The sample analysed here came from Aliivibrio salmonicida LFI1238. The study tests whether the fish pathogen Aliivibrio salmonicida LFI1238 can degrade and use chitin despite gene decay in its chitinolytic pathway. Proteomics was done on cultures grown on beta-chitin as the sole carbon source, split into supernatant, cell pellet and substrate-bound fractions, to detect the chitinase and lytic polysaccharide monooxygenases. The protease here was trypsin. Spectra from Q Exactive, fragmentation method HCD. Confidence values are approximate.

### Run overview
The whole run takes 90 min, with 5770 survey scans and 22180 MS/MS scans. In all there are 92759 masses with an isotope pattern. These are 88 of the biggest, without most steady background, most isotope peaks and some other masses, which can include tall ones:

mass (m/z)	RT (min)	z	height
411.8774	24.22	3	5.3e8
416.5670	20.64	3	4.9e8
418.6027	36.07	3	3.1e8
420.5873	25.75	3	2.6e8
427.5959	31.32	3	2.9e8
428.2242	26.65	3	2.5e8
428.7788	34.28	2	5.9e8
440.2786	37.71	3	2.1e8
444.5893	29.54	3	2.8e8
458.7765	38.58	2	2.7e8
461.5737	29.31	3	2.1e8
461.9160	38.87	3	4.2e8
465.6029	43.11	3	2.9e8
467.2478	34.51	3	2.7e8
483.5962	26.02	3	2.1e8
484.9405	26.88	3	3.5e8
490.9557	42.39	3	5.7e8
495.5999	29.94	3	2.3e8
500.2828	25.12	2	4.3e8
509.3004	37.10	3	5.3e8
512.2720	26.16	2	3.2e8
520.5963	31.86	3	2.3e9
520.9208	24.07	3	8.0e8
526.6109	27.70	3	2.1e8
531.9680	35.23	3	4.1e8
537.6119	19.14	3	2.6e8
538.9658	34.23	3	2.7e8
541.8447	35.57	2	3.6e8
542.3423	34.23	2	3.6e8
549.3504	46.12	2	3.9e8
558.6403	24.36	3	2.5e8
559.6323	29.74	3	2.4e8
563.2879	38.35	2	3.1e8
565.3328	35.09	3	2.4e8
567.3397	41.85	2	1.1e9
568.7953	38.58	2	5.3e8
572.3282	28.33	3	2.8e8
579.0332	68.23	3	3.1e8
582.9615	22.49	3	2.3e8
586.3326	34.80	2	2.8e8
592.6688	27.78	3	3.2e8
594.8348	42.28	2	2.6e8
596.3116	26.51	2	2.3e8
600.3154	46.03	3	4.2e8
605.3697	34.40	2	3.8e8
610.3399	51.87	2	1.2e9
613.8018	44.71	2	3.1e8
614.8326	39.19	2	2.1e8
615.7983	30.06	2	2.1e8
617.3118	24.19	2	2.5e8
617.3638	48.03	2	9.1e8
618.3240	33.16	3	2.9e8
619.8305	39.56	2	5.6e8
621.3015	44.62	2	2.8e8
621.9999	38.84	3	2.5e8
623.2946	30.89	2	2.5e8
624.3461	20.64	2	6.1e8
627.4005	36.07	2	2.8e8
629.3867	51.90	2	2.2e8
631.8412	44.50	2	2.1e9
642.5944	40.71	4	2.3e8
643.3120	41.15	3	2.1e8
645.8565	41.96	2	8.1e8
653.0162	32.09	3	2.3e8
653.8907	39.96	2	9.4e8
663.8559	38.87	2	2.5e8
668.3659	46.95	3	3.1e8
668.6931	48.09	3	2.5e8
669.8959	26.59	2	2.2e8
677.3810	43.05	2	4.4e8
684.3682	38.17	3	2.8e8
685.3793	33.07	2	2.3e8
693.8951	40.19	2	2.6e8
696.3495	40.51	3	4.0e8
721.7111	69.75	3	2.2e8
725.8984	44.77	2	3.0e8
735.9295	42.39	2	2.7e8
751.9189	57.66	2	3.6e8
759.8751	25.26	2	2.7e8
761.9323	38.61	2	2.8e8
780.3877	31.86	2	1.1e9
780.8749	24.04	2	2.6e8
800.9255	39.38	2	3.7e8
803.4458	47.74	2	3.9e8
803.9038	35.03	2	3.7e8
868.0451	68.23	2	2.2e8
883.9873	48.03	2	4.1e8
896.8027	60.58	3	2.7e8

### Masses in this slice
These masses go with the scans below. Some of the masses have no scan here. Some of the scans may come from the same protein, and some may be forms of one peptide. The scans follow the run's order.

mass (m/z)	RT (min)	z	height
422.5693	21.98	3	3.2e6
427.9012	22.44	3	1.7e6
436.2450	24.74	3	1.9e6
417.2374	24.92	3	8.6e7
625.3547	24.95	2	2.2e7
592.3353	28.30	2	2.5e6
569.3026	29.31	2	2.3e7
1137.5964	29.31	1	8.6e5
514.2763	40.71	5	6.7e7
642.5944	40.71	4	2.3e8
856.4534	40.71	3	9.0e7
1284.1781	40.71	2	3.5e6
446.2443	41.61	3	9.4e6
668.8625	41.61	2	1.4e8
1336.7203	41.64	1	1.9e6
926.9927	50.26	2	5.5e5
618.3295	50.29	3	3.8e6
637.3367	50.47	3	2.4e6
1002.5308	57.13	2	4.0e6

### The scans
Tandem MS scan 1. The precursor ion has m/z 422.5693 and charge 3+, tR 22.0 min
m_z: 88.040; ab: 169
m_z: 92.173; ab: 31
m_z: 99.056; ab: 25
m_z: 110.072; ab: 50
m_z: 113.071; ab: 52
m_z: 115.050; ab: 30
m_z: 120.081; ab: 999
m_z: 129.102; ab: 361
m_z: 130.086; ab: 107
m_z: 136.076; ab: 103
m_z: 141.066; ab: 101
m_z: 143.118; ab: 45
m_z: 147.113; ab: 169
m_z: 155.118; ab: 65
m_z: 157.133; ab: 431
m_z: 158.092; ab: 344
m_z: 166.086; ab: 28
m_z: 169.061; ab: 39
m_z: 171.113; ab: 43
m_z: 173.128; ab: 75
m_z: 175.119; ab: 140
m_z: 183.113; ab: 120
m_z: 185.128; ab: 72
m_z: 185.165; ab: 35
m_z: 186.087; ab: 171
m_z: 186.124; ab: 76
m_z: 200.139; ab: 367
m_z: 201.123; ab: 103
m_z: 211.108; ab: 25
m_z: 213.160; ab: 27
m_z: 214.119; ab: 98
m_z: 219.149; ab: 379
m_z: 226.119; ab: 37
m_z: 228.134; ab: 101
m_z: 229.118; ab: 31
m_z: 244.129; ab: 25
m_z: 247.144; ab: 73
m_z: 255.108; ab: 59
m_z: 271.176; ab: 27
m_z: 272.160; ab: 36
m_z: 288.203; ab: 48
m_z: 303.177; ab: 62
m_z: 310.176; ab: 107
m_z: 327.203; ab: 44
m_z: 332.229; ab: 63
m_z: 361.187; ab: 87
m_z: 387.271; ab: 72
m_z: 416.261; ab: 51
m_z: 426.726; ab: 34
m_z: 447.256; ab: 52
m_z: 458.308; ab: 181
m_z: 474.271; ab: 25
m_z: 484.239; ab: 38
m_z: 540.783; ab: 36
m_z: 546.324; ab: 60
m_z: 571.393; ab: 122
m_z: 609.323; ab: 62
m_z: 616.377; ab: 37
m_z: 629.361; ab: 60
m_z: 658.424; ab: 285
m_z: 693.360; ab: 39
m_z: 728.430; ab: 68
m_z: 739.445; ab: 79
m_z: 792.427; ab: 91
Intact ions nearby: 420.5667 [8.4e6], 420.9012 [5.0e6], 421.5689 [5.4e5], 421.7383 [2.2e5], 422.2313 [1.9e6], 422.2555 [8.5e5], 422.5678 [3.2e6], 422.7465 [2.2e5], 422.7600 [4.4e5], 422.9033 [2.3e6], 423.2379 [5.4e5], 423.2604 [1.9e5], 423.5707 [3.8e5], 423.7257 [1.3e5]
Proposed sequence: FVNIVM[Oxidation]VDGKK
Posterior probability: 0.99
Protein: Small ribosomal subunit protein uS7 (rpsG, B6EPR6)
Fragment assignments: 120.081 [Imm-F], 219.149 [a2], 129.102 [y1-18], 88.040 [Imm-D], 147.113 [y1], 130.086 [y1-17], 792.427 [y7], 361.187 [b3], 247.144 [b2], 728.430 [y7-64], 332.229 [y3], 546.324 [y5], 629.361 [y6-64], 447.256 [y4], 327.203 [int. VNI], 693.360 [y6], 474.271 [b4]

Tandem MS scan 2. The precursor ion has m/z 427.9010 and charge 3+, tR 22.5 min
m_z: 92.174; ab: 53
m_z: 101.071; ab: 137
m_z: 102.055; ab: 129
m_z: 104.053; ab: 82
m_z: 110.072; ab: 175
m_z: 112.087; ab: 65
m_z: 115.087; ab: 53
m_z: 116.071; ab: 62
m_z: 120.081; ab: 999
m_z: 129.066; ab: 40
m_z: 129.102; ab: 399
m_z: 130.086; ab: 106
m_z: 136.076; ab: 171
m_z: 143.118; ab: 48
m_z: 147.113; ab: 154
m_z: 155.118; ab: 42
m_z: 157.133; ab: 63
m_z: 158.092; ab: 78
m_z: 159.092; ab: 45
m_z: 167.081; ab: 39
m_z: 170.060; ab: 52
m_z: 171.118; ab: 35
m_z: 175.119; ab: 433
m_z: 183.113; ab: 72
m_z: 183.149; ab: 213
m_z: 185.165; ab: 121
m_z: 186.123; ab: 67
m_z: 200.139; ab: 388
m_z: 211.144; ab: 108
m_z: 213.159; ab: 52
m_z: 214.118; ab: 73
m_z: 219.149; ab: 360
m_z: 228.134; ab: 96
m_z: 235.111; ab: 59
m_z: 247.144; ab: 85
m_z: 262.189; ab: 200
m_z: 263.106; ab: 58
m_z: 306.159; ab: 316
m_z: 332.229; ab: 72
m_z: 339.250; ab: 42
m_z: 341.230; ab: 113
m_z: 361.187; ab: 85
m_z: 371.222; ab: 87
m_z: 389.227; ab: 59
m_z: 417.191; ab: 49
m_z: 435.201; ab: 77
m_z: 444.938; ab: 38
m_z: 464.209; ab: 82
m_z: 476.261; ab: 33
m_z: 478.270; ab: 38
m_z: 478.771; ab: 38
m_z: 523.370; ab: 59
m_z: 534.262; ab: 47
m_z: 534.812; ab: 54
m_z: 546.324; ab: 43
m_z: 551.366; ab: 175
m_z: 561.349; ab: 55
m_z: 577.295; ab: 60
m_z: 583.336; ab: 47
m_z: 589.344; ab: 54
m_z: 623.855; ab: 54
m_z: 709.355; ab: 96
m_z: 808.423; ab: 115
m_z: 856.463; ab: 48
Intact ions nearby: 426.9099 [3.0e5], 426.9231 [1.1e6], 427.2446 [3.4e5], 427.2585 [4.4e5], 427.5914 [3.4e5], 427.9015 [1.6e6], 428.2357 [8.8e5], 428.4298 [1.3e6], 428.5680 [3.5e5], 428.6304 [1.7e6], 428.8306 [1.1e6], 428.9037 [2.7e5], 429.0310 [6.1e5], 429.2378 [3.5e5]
Relative to scan 1, the neutral mass is about 16.00 Da heavier. The peaks in common include that scan's b2, b3, y1, y3 and y5. Shifted by that mass: scan 1's y6 to 709.355, y7 to 808.423.
Proposed sequence: FVNIVM[Dioxidation]VDGKK
Posterior probability: 0.75
Could also be: another sequence or form, probability 0.25
Protein: Small ribosomal subunit protein uS7 (rpsG, B6EPR6), if the peptide is right
Fragment assignments: 120.081 [Imm-F], 129.102 [y1-18], 219.149 [a2], 147.113 [y1], 808.423 [y7], 130.086 [y1-17], 709.355 [y6], 247.144 [b2], 361.187 [b3], 104.053 [Imm-M], 332.229 [y3], 546.324 [y5]

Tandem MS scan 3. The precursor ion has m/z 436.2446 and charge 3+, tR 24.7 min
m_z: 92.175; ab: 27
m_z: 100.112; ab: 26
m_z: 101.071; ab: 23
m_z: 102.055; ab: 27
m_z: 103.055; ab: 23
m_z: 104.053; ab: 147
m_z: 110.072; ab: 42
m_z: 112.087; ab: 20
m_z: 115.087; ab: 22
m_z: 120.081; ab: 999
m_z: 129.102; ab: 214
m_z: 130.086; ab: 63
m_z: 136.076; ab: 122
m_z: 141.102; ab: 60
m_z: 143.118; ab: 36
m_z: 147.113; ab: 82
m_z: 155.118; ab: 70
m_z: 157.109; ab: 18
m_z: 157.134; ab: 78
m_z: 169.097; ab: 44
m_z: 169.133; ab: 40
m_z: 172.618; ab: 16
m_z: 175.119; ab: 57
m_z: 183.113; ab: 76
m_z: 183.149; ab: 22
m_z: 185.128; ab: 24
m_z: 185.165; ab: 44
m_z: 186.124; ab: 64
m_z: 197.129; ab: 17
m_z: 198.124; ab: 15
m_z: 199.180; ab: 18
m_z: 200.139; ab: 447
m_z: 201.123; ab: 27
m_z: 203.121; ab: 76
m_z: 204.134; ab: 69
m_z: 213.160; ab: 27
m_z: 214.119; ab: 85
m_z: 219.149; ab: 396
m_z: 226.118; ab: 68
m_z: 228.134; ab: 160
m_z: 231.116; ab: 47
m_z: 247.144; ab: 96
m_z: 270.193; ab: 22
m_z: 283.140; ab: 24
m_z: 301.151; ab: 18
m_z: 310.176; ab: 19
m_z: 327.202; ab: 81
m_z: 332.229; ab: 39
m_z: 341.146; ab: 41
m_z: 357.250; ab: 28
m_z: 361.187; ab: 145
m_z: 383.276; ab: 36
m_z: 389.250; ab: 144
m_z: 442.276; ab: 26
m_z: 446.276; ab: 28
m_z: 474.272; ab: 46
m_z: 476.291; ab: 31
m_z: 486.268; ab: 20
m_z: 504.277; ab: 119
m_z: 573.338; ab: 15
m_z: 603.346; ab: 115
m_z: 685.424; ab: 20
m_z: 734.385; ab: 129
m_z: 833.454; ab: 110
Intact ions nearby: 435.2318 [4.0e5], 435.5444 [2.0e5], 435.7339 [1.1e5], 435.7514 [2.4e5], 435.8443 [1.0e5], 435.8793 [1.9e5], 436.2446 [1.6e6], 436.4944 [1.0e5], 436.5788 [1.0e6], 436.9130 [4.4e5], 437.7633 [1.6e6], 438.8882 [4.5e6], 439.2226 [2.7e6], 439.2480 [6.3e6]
Against scan 1, this peptide measures about 41.03 Da heavier. Shared peaks include scan 1's b2, b3, b4 and y1. Shifted by that mass: scan 1's y6 to 734.385, y7 to 833.454.
Proposed sequence: FVNIVMVDGK[Carbamidomethyl]K
Posterior probability: 0.75
Could also be: another sequence or form, probability 0.25
Protein: Small ribosomal subunit protein uS7 (rpsG, B6EPR6), if the peptide is right
Fragment assignments: 120.081 [Imm-F], 200.139 [int. NI-28], 219.149 [a2], 129.102 [y1-18], 228.134 [int. NI], 104.053 [Imm-M], 361.187 [b3], 389.250 [y3], 734.385 [y6], 504.277 [y4], 603.346 [y5], 833.454 [y7], 247.144 [b2], 214.119 [int. VN], 147.113 [y1], 327.202 [int. VNI], 203.121 [int. VM-28], 186.124 [int. VN-28], 130.086 [y1-17], 231.116 [int. VM], 474.272 [b4], 185.165 [int. IV-28], 332.229 [y2], 446.276 [a4], 213.160 [int. IV], 486.268 [y4-18], 573.338 [b5]

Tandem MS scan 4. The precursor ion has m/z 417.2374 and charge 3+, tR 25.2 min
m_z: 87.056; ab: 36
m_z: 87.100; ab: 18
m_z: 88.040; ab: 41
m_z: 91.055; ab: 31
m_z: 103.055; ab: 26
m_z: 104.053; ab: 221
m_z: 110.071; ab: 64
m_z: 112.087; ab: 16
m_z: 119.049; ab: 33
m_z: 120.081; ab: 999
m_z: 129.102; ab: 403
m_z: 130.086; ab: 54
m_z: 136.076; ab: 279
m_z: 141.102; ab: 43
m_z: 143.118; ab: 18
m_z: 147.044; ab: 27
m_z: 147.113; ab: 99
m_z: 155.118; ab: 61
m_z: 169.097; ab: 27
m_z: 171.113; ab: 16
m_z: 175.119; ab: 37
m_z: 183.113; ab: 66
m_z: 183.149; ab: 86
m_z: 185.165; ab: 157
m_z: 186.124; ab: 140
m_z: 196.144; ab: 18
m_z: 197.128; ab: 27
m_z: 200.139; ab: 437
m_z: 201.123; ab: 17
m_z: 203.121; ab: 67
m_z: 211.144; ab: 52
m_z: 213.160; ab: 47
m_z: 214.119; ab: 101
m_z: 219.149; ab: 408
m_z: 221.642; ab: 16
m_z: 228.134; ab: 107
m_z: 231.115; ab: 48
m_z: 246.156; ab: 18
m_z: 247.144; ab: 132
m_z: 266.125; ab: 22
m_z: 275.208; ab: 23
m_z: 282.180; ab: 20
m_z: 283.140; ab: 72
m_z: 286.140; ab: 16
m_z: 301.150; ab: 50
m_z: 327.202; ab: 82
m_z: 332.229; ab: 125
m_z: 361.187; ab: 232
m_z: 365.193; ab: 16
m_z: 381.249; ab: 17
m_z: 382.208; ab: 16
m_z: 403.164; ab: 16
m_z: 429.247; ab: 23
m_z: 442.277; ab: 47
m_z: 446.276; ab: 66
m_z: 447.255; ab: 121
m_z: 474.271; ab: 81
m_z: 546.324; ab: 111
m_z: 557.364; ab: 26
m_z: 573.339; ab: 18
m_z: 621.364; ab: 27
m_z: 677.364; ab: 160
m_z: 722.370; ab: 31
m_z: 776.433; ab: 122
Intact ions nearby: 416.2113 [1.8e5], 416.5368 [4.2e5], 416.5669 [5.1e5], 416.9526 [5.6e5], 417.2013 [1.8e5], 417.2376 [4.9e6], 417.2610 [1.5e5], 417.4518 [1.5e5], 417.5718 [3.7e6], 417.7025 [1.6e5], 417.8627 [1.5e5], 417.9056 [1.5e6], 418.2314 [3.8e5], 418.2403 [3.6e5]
Relative to scan 1, the neutral mass is about 16.00 Da lighter. The peaks in common include scan 1's b2, b3, b4, y1, y3, y4 and y5. Moved by the same mass: that scan's y6 to 677.364, y7 to 776.433.
Proposed sequence: FVNIVMVDGKK
Posterior probability: 0.99
Protein: Small ribosomal subunit protein uS7 (rpsG, B6EPR6)
Fragment assignments: 120.081 [Imm-F], 200.139 [int. NI-28], 219.149 [a2], 129.102 [y1-18], 361.187 [b3], 104.053 [Imm-M], 677.364 [y6], 185.165 [int. IV-28], 186.124 [int. GK], 247.144 [b2], 332.229 [y3], 776.433 [y7], 447.255 [y4], 546.324 [y5], 228.134 [int. NI], 214.119 [int. VN], 147.113 [y1], 327.202 [int. VNI], 474.271 [b4], 203.121 [int. VM-28], 446.276 [a4], 130.086 [y1-17], 301.150 [int. DGK], 231.115 [int. VM], 213.160 [int. IV], 88.040 [Imm-D], 87.056 [Imm-N], 275.208 [y2], 429.247 [y4-18], 573.339 [b5], 403.164 [int. MVDG]

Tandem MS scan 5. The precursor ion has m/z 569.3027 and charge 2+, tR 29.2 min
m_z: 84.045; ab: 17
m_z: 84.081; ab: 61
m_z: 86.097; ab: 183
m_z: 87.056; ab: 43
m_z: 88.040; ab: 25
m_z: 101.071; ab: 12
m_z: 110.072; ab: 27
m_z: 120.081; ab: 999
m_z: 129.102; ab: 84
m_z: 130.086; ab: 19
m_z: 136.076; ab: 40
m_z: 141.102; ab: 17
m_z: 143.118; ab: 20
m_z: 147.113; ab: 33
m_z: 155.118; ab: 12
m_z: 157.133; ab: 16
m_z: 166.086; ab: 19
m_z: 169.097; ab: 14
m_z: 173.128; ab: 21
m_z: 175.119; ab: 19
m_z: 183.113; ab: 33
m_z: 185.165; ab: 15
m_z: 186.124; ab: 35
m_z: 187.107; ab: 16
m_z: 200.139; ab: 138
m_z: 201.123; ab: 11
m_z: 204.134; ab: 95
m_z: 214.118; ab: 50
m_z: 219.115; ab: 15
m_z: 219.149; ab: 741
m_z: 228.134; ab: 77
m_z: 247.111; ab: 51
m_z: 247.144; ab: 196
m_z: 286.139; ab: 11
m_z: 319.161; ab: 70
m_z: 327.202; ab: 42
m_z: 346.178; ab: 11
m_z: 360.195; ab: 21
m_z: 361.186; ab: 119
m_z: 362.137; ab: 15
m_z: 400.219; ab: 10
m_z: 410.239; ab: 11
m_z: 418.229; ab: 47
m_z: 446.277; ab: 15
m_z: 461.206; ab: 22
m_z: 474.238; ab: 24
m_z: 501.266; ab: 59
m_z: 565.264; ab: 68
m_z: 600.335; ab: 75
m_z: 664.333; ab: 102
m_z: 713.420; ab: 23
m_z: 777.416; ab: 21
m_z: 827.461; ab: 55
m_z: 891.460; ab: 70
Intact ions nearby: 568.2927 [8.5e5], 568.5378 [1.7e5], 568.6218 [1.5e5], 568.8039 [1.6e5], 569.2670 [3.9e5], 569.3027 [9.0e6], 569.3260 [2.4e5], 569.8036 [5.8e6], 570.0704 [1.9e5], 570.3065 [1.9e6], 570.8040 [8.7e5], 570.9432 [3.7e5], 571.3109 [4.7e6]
Against scan 1, the neutral mass is about 128.10 Da lighter. Recurring here: scan 1's b2, b3 and y1. Shifted by that mass: scan 1's y3 to 204.134 (y2 here), y4 to 319.161 (y3 here), y5 to 418.229 (y4 here), y6 to 565.264 (y5 here), y7 to 664.333 (y6 here).
Proposed sequence: FVNIVM[Oxidation]VDGK
Posterior probability: 0.99
Protein: Small ribosomal subunit protein uS7 (rpsG, B6EPR6)
Fragment assignments: 120.081 [Imm-F], 219.149 [a2], 247.144 [b2], 86.097 [Imm-L/I], 200.139 [int. NI-28], 361.186 [b3], 664.333 [y6], 204.134 [y2], 129.102 [y1-18], 228.134 [int. NI], 600.335 [y6-64], 891.460 [y8], 319.161 [y3], 565.264 [y5], 84.081 [Imm-K-17], 501.266 [y5-64], 827.461 [y8-64], 247.111 [int. VM[Oxidation]], 214.118 [int. VN], 418.229 [y4], 87.056 [Imm-N], 327.202 [int. VNI], 186.124 [y2-18], 147.113 [y1], 88.040 [Imm-D], 474.238 [int. NIVM[Oxidation]], 713.420 [y7-64], 461.206 [int. VM[Oxidation]VD], 360.195 [int. IVM[Oxidation]], 777.416 [y7], 130.086 [y1-17], 187.107 [y2-17], 362.137 [int. M[Oxidation]VD], 219.115 [int. VM[Oxidation]-28], 346.178 [int. VM[Oxidation]V], 400.219 [y4-18]

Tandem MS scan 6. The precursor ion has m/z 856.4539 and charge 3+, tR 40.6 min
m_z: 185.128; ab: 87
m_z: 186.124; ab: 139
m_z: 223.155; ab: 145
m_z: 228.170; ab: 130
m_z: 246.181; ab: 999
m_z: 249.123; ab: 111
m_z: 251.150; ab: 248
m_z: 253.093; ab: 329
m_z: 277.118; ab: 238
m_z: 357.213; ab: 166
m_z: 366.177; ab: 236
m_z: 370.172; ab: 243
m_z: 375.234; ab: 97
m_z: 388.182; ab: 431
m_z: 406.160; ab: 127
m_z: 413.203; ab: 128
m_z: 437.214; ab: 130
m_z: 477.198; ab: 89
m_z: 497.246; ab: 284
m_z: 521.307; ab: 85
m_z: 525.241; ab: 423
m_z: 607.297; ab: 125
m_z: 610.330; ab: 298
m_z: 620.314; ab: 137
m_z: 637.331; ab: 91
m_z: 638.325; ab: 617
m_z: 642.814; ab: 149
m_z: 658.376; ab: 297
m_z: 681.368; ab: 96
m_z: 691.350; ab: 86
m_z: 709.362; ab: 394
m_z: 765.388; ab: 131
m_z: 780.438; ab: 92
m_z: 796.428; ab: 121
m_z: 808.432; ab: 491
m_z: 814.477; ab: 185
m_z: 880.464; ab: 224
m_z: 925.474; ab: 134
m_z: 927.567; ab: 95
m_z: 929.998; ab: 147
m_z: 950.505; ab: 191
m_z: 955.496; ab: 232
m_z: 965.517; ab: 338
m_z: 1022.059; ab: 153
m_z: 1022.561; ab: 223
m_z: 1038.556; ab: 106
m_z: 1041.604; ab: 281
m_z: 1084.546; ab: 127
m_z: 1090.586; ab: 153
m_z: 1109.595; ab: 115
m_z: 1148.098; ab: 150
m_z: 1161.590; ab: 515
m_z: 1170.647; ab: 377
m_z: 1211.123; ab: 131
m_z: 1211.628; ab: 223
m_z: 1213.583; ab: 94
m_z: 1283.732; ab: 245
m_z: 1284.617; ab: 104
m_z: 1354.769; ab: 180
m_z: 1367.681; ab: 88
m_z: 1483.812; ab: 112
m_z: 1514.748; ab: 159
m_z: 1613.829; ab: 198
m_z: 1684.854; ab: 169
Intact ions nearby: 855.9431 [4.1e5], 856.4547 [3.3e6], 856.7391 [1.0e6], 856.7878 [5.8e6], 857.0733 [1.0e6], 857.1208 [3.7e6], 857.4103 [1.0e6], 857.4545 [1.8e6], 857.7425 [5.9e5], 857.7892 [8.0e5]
Proposed sequence: SGKDHLAVFEEALENIRPSVEVK
Posterior probability: 0.99
Protein: Small ribosomal subunit protein uS7 (rpsG, B6EPR6)
Fragment assignments: 246.181 [y2], 638.325 [b6], 1161.590 [b21^2], 808.432 [b8], 388.182 [b4], 525.241 [b5], 709.362 [b7], 1170.647 [y10], 965.517 [y17^2], 253.093 [int. DH], 610.330 [a6], 658.376 [y6], 497.246 [a5], 1041.604 [y9], 251.150 [int. HL], 1283.732 [y11], 370.172 [b4-18], 277.118 [int. FE], 366.177 [int. DHL], 955.496 [b9], 880.464 [y15^2], 1211.628 [b22^2 isotope], 1022.561 [y18^2 isotope], 814.477 [y7], 1354.769 [y12], 357.213 [y3-18], 1090.586 [y19^2], 1022.059 [y18^2], 1148.098 [y20^2], 642.814 [b12^2], 929.998 [y16^2], 223.155 [int. HL-28], 186.124 [int. GK], 620.314 [b6-18], 1211.123 [b22^2], 228.170 [y2-18], 437.214 [int. DHLA], 413.203 [int. PSVE], 1084.546 [b10], 406.160 [int. FEE], 607.297 [b11^2], 1483.812 [y13], 249.123 [int. FE-28], 1284.617 [b12], 681.368 [a7], 927.567 [y8], 1213.583 [b11], 780.438 [a8], 477.198 [int. FEEA], 185.128 [int. LA], 691.350 [b7-18], 521.307 [y9^2]

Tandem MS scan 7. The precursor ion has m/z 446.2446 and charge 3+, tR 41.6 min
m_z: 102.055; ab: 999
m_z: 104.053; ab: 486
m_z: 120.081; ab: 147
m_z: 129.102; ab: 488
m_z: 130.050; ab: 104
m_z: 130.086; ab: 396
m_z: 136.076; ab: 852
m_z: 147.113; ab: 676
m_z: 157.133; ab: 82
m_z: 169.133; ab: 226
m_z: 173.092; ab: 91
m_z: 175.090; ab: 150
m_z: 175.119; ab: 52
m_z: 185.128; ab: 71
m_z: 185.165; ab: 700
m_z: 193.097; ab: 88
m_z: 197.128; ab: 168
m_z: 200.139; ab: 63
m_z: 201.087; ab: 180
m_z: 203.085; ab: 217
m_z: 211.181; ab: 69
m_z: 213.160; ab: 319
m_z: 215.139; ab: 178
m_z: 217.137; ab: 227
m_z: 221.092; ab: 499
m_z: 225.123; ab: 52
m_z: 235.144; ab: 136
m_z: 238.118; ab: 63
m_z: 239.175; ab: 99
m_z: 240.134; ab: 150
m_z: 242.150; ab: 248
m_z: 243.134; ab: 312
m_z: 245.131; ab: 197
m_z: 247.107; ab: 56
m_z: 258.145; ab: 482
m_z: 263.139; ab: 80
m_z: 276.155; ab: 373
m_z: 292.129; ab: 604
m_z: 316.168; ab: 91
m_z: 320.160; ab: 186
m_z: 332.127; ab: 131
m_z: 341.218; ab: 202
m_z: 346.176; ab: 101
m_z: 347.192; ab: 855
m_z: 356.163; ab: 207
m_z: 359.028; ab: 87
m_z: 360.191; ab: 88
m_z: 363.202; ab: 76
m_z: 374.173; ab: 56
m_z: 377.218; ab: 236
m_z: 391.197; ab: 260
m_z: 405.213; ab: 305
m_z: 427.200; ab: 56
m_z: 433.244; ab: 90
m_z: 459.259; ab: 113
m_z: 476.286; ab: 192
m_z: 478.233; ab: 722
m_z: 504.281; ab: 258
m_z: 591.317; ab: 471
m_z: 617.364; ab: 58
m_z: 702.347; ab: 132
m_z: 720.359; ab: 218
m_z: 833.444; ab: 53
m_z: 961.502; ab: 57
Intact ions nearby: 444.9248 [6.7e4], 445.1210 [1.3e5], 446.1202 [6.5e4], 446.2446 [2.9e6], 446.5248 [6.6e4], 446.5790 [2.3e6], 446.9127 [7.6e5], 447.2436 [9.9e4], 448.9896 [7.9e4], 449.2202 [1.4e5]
Proposed sequence: IVYGALELMAEK
Posterior probability: 0.99
Protein: Small ribosomal subunit protein uS7 (rpsG, B6EPR6)
Fragment assignments: 102.055 [Imm-E], 347.192 [y3], 136.076 [Imm-Y], 478.233 [y4], 185.165 [a2], 147.113 [y1], 292.129 [int. YGA], 221.092 [int. YG], 129.102 [y1-18], 104.053 [Imm-M], 258.145 [y2-18], 591.317 [y5], 130.086 [y1-17], 276.155 [y2], 213.160 [b2], 243.134 [int. LE], 405.213 [int. YGAL], 391.197 [int. VYGA], 504.281 [b5], 242.150 [int. GAL], 217.137 [int. LM-28], 720.359 [y6], 203.085 [int. MA], 356.163 [int. ELM-18], 245.131 [int. LM], 476.286 [a5], 320.160 [int. VYG], 201.087 [int. AE], 215.139 [int. LE-28], 175.090 [int. MA-28], 235.144 [int. VY-28], 702.347 [y6-18], 332.127 [int. MAE], 173.092 [int. AE-28], 316.168 [int. LMA], 433.244 [b4], 193.097 [int. YG-28], 157.133 [int. AL-28], 263.139 [int. VY], 185.128 [int. AL], 617.364 [b6], 961.502 [y9], 374.173 [int. ELM], 833.444 [y7], 225.123 [int. LE-18]

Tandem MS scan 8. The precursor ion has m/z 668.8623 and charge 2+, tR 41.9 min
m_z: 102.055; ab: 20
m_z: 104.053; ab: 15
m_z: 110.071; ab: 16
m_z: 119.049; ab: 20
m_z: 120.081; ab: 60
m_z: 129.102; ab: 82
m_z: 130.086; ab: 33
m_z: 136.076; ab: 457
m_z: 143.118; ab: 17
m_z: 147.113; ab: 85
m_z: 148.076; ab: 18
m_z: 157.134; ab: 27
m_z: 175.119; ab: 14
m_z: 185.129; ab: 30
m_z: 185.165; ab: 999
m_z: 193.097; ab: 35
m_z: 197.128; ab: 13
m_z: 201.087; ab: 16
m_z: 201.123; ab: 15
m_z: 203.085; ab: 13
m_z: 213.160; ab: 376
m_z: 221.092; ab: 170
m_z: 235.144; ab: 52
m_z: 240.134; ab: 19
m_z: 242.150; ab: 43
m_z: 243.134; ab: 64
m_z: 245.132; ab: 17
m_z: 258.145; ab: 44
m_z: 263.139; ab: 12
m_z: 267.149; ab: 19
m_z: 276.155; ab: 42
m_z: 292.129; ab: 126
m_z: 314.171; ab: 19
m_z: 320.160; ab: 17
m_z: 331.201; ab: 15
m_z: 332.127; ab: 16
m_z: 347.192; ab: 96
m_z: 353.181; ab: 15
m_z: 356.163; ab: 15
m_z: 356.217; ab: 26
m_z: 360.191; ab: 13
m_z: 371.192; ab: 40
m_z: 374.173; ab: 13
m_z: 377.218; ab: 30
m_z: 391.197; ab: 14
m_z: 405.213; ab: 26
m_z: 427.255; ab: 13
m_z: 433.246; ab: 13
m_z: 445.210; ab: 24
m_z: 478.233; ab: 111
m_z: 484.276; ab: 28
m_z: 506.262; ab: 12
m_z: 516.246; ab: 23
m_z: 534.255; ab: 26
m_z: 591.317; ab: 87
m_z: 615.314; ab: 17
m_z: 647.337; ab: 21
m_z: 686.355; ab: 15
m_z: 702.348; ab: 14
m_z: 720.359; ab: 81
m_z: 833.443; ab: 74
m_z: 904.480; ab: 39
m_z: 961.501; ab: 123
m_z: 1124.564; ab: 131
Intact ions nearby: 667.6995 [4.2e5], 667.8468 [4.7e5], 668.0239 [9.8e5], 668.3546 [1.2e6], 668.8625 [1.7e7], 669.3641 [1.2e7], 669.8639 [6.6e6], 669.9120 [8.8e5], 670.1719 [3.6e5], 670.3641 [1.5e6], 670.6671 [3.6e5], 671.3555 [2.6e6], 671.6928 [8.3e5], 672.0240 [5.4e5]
The same neutral mass as scan 7, in a different charge state and at about the same time. Shared peaks include that scan's y1, y2, y3, y4, y5, y6, y7 and y9.
Proposed sequence: IVYGALELMAEK
Posterior probability: 0.99
Protein: Small ribosomal subunit protein uS7 (rpsG, B6EPR6)
Fragment assignments: 185.165 [a2], 136.076 [Imm-Y], 213.160 [b2], 221.092 [int. YG], 1124.564 [y10], 292.129 [int. YGA], 961.501 [y9], 478.233 [y4], 347.192 [y3], 591.317 [y5], 147.113 [y1], 129.102 [y1-18], 720.359 [y6], 833.443 [y7], 243.134 [int. LE], 235.144 [int. VY-28], 258.145 [y2-18], 242.150 [int. GAL], 276.155 [y2], 371.192 [int. GALE], 904.480 [y8], 193.097 [int. YG-28], 130.086 [y1-17], 185.129 [int. AL], 157.134 [int. AL-28], 405.213 [int. YGAL], 356.217 [int. LEL], 445.210 [int. ELMA], 102.055 [Imm-E], 314.171 [int. ALE], 245.132 [int. LM], 320.160 [int. VYG], 201.087 [int. AE], 332.127 [int. MAE], 104.053 [Imm-M], 356.163 [int. ELM-18], 391.197 [int. VYGA], 702.348 [y6-18], 203.085 [int. MA], 433.246 [b4], 374.173 [int. ELM], 427.255 [int. ALEL], 263.139 [int. VY]

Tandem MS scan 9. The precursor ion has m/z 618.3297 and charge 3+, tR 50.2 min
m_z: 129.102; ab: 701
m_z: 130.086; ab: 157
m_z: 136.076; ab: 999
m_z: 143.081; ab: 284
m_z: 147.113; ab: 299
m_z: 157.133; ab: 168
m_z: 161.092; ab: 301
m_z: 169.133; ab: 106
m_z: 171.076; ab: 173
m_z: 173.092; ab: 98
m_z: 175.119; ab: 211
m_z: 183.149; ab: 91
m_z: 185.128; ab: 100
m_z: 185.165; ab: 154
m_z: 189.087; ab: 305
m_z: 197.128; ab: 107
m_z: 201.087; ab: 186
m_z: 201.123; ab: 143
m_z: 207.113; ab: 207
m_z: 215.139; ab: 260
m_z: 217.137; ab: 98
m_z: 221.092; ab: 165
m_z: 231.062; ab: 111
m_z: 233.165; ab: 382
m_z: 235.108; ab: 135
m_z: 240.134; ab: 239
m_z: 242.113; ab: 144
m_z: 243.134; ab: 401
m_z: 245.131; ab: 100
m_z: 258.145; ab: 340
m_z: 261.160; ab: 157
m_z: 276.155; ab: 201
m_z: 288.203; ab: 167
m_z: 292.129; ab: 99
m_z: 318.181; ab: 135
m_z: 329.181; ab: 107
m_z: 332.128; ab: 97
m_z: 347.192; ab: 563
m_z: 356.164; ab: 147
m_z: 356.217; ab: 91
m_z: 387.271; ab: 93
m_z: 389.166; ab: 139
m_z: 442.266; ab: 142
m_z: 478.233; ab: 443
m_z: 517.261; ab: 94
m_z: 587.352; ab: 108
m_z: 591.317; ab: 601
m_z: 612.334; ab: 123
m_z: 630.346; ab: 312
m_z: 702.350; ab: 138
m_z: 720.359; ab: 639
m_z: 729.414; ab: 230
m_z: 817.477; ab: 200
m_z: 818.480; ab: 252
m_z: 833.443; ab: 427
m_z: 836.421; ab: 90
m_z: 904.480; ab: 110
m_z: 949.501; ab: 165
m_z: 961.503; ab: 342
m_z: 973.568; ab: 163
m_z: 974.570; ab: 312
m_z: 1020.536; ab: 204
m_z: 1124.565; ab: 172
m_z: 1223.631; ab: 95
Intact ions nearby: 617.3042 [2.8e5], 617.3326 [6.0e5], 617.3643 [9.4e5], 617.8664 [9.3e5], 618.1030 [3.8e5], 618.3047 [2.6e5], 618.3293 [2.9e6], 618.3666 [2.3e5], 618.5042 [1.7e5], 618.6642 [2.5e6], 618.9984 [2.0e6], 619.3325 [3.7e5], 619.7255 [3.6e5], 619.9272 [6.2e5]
Relative to scan 7, the neutral mass is about 516.26 Da heavier. Recurring here: scan 7's y1, y2, y3, y4, y5, y6, y7 and y9. Moved by the same mass: scan 7's b2 to 729.414 (b7 here), b4 to 949.501 (b9 here), b5 to 1020.536 (b10 here).
Proposed sequence: STAEKIVYGALELMAEK
Posterior probability: 0.99
Protein: Small ribosomal subunit protein uS7 (rpsG, B6EPR6)
Fragment assignments: 136.076 [Imm-Y], 129.102 [y1-18], 720.359 [y6], 591.317 [y5], 347.192 [y3], 478.233 [y4], 833.443 [y7], 243.134 [int. LE], 961.503 [y9], 258.145 [y2-18], 630.346 [b6], 189.087 [b2], 161.092 [a2], 147.113 [y1], 215.139 [int. LE-28], 729.414 [b7], 1020.536 [b10], 276.155 [y2], 201.087 [int. AE], 171.076 [b2-18], 1124.565 [y10], 157.133 [int. AL-28], 949.501 [b9], 221.092 [int. YG], 130.086 [y1-17], 242.113 [b3-18], 442.266 [int. AEKI], 389.166 [b4], 702.350 [y6-18], 904.480 [y8], 329.181 [y3-18], 245.131 [int. LM], 185.128 [int. AL], 292.129 [int. YGA], 173.092 [int. TA], 217.137 [int. LM-28], 332.128 [int. MAE], 1223.631 [y11], 517.261 [b5], 356.217 [int. LEL]
Probable second peptide in the scan: LFGVTTLDVIR (2+, m/z 617.36): 175.119 [y1], 261.160 [b2], 288.203 [y2], 318.181 [b3], 387.271 [y3], 817.477 [y7], 973.568 [y9]

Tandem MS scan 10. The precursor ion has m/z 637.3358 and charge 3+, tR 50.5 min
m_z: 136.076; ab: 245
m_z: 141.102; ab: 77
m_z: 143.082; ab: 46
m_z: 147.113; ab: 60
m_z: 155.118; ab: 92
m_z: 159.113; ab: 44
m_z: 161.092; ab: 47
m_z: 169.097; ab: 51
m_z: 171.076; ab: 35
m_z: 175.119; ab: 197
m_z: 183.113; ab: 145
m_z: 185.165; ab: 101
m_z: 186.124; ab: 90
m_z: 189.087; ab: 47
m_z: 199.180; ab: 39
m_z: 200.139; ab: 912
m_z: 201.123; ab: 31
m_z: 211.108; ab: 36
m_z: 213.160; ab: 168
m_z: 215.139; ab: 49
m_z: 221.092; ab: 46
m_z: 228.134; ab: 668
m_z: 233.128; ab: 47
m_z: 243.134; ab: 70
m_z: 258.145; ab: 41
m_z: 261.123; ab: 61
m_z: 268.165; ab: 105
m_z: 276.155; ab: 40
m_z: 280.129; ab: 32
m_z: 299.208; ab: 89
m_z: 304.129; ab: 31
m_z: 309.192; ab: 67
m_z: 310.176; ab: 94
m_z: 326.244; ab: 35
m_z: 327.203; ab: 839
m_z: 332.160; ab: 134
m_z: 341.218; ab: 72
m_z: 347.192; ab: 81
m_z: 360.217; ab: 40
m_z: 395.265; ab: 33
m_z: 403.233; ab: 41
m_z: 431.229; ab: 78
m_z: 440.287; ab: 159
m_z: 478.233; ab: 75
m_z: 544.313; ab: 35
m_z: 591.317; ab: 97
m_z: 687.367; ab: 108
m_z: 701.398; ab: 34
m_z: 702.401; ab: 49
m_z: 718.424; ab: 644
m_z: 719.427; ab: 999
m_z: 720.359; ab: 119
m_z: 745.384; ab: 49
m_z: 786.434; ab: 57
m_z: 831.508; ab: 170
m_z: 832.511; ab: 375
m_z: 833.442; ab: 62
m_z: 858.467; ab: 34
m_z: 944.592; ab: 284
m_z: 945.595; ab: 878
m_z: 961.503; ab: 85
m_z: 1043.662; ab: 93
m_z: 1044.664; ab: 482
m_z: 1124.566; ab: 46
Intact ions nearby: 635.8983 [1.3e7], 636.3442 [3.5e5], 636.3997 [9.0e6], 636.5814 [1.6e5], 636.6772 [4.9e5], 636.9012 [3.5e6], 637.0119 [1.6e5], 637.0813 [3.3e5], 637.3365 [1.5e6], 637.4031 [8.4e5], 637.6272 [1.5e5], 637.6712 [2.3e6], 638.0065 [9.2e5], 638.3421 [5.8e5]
Proposed sequence: STAEK[Carbamidomethyl]IVYGALELMAEK
Posterior probability: 0.30
Could also be: another sequence or form, probability 0.70
Protein: Small ribosomal subunit protein uS7 (rpsG, B6EPR6), if the peptide is right
Fragment assignments: 136.076 [Imm-Y], 720.359 [y6], 687.367 [b6], 591.317 [y5], 961.503 [y9], 347.192 [y3], 478.233 [y4], 833.442 [y7], 147.113 [y1], 786.434 [b7], 161.092 [a2], 189.087 [b2], 1124.566 [y10], 258.145 [y2-18], 276.155 [y2], 171.076 [b2-18]

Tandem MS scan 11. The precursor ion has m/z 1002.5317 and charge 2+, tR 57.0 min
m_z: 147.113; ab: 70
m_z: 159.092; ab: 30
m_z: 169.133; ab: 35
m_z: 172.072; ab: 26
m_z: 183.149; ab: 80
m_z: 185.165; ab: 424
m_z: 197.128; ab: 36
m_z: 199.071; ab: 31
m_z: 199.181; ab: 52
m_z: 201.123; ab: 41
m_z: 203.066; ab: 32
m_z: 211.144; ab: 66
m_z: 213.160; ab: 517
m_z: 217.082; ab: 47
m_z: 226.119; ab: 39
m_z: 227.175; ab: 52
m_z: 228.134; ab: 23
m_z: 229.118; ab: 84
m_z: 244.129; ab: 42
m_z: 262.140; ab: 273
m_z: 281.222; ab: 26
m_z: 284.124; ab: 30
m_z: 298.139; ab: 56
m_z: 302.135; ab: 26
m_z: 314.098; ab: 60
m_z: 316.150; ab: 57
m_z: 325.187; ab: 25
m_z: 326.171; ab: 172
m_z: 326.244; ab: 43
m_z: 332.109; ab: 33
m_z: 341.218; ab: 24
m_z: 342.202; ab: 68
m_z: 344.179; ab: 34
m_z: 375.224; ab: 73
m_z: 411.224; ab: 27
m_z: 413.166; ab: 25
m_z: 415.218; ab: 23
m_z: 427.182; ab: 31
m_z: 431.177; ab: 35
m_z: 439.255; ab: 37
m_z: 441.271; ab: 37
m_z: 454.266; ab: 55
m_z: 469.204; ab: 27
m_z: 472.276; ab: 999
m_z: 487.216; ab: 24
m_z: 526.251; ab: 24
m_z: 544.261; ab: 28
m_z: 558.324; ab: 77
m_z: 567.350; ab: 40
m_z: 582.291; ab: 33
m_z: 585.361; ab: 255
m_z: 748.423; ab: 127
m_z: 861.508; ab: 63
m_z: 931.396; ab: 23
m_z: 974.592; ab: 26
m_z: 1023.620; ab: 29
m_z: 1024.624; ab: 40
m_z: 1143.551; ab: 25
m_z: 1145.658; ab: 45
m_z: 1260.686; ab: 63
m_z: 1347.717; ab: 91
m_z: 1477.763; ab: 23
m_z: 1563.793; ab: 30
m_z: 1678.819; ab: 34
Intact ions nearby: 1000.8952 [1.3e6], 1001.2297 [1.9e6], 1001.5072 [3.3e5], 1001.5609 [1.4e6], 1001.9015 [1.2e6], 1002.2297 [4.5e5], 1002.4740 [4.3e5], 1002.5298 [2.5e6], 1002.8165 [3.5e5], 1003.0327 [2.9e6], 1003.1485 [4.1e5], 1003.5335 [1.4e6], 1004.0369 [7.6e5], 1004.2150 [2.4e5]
Proposed sequence: none found

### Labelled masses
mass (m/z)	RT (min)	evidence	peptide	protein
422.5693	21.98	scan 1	FVNIVM[Oxidation]VDGKK	rpsG
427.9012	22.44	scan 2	FVNIVM[Dioxidation]VDGKK (uncertain)	rpsG, if the peptide is right
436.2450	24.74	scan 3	FVNIVMVDGK[Carbamidomethyl]K (uncertain)	rpsG, if the peptide is right
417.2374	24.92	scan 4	FVNIVMVDGKK	rpsG
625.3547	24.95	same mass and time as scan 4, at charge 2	FVNIVMVDGKK	rpsG
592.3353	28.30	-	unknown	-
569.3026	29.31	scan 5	FVNIVM[Oxidation]VDGK	rpsG
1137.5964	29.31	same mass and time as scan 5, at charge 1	FVNIVM[Oxidation]VDGK	rpsG
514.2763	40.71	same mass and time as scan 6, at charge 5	SGKDHLAVFEEALENIRPSVEVK	rpsG
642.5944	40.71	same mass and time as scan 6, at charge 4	SGKDHLAVFEEALENIRPSVEVK	rpsG
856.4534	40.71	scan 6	SGKDHLAVFEEALENIRPSVEVK	rpsG
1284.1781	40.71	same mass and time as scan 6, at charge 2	SGKDHLAVFEEALENIRPSVEVK	rpsG
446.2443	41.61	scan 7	IVYGALELMAEK	rpsG
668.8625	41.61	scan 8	IVYGALELMAEK	rpsG
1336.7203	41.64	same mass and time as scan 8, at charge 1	IVYGALELMAEK	rpsG
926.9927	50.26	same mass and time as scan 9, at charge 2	STAEKIVYGALELMAEK	rpsG
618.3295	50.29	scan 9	STAEKIVYGALELMAEK	rpsG
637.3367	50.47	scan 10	STAEK[Carbamidomethyl]IVYGALELMAEK (only a guess)	rpsG, if the peptide is right
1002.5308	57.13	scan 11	unknown	-

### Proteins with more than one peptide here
- Scans 1, 4, 5, 6, 7, 8 and 9: 5 peptides of Small ribosomal subunit protein uS7 (rpsG, B6EPR6). These scans cover residues 26-76 of its 156 residues. Scans 2, 3 and 10 may belong here too.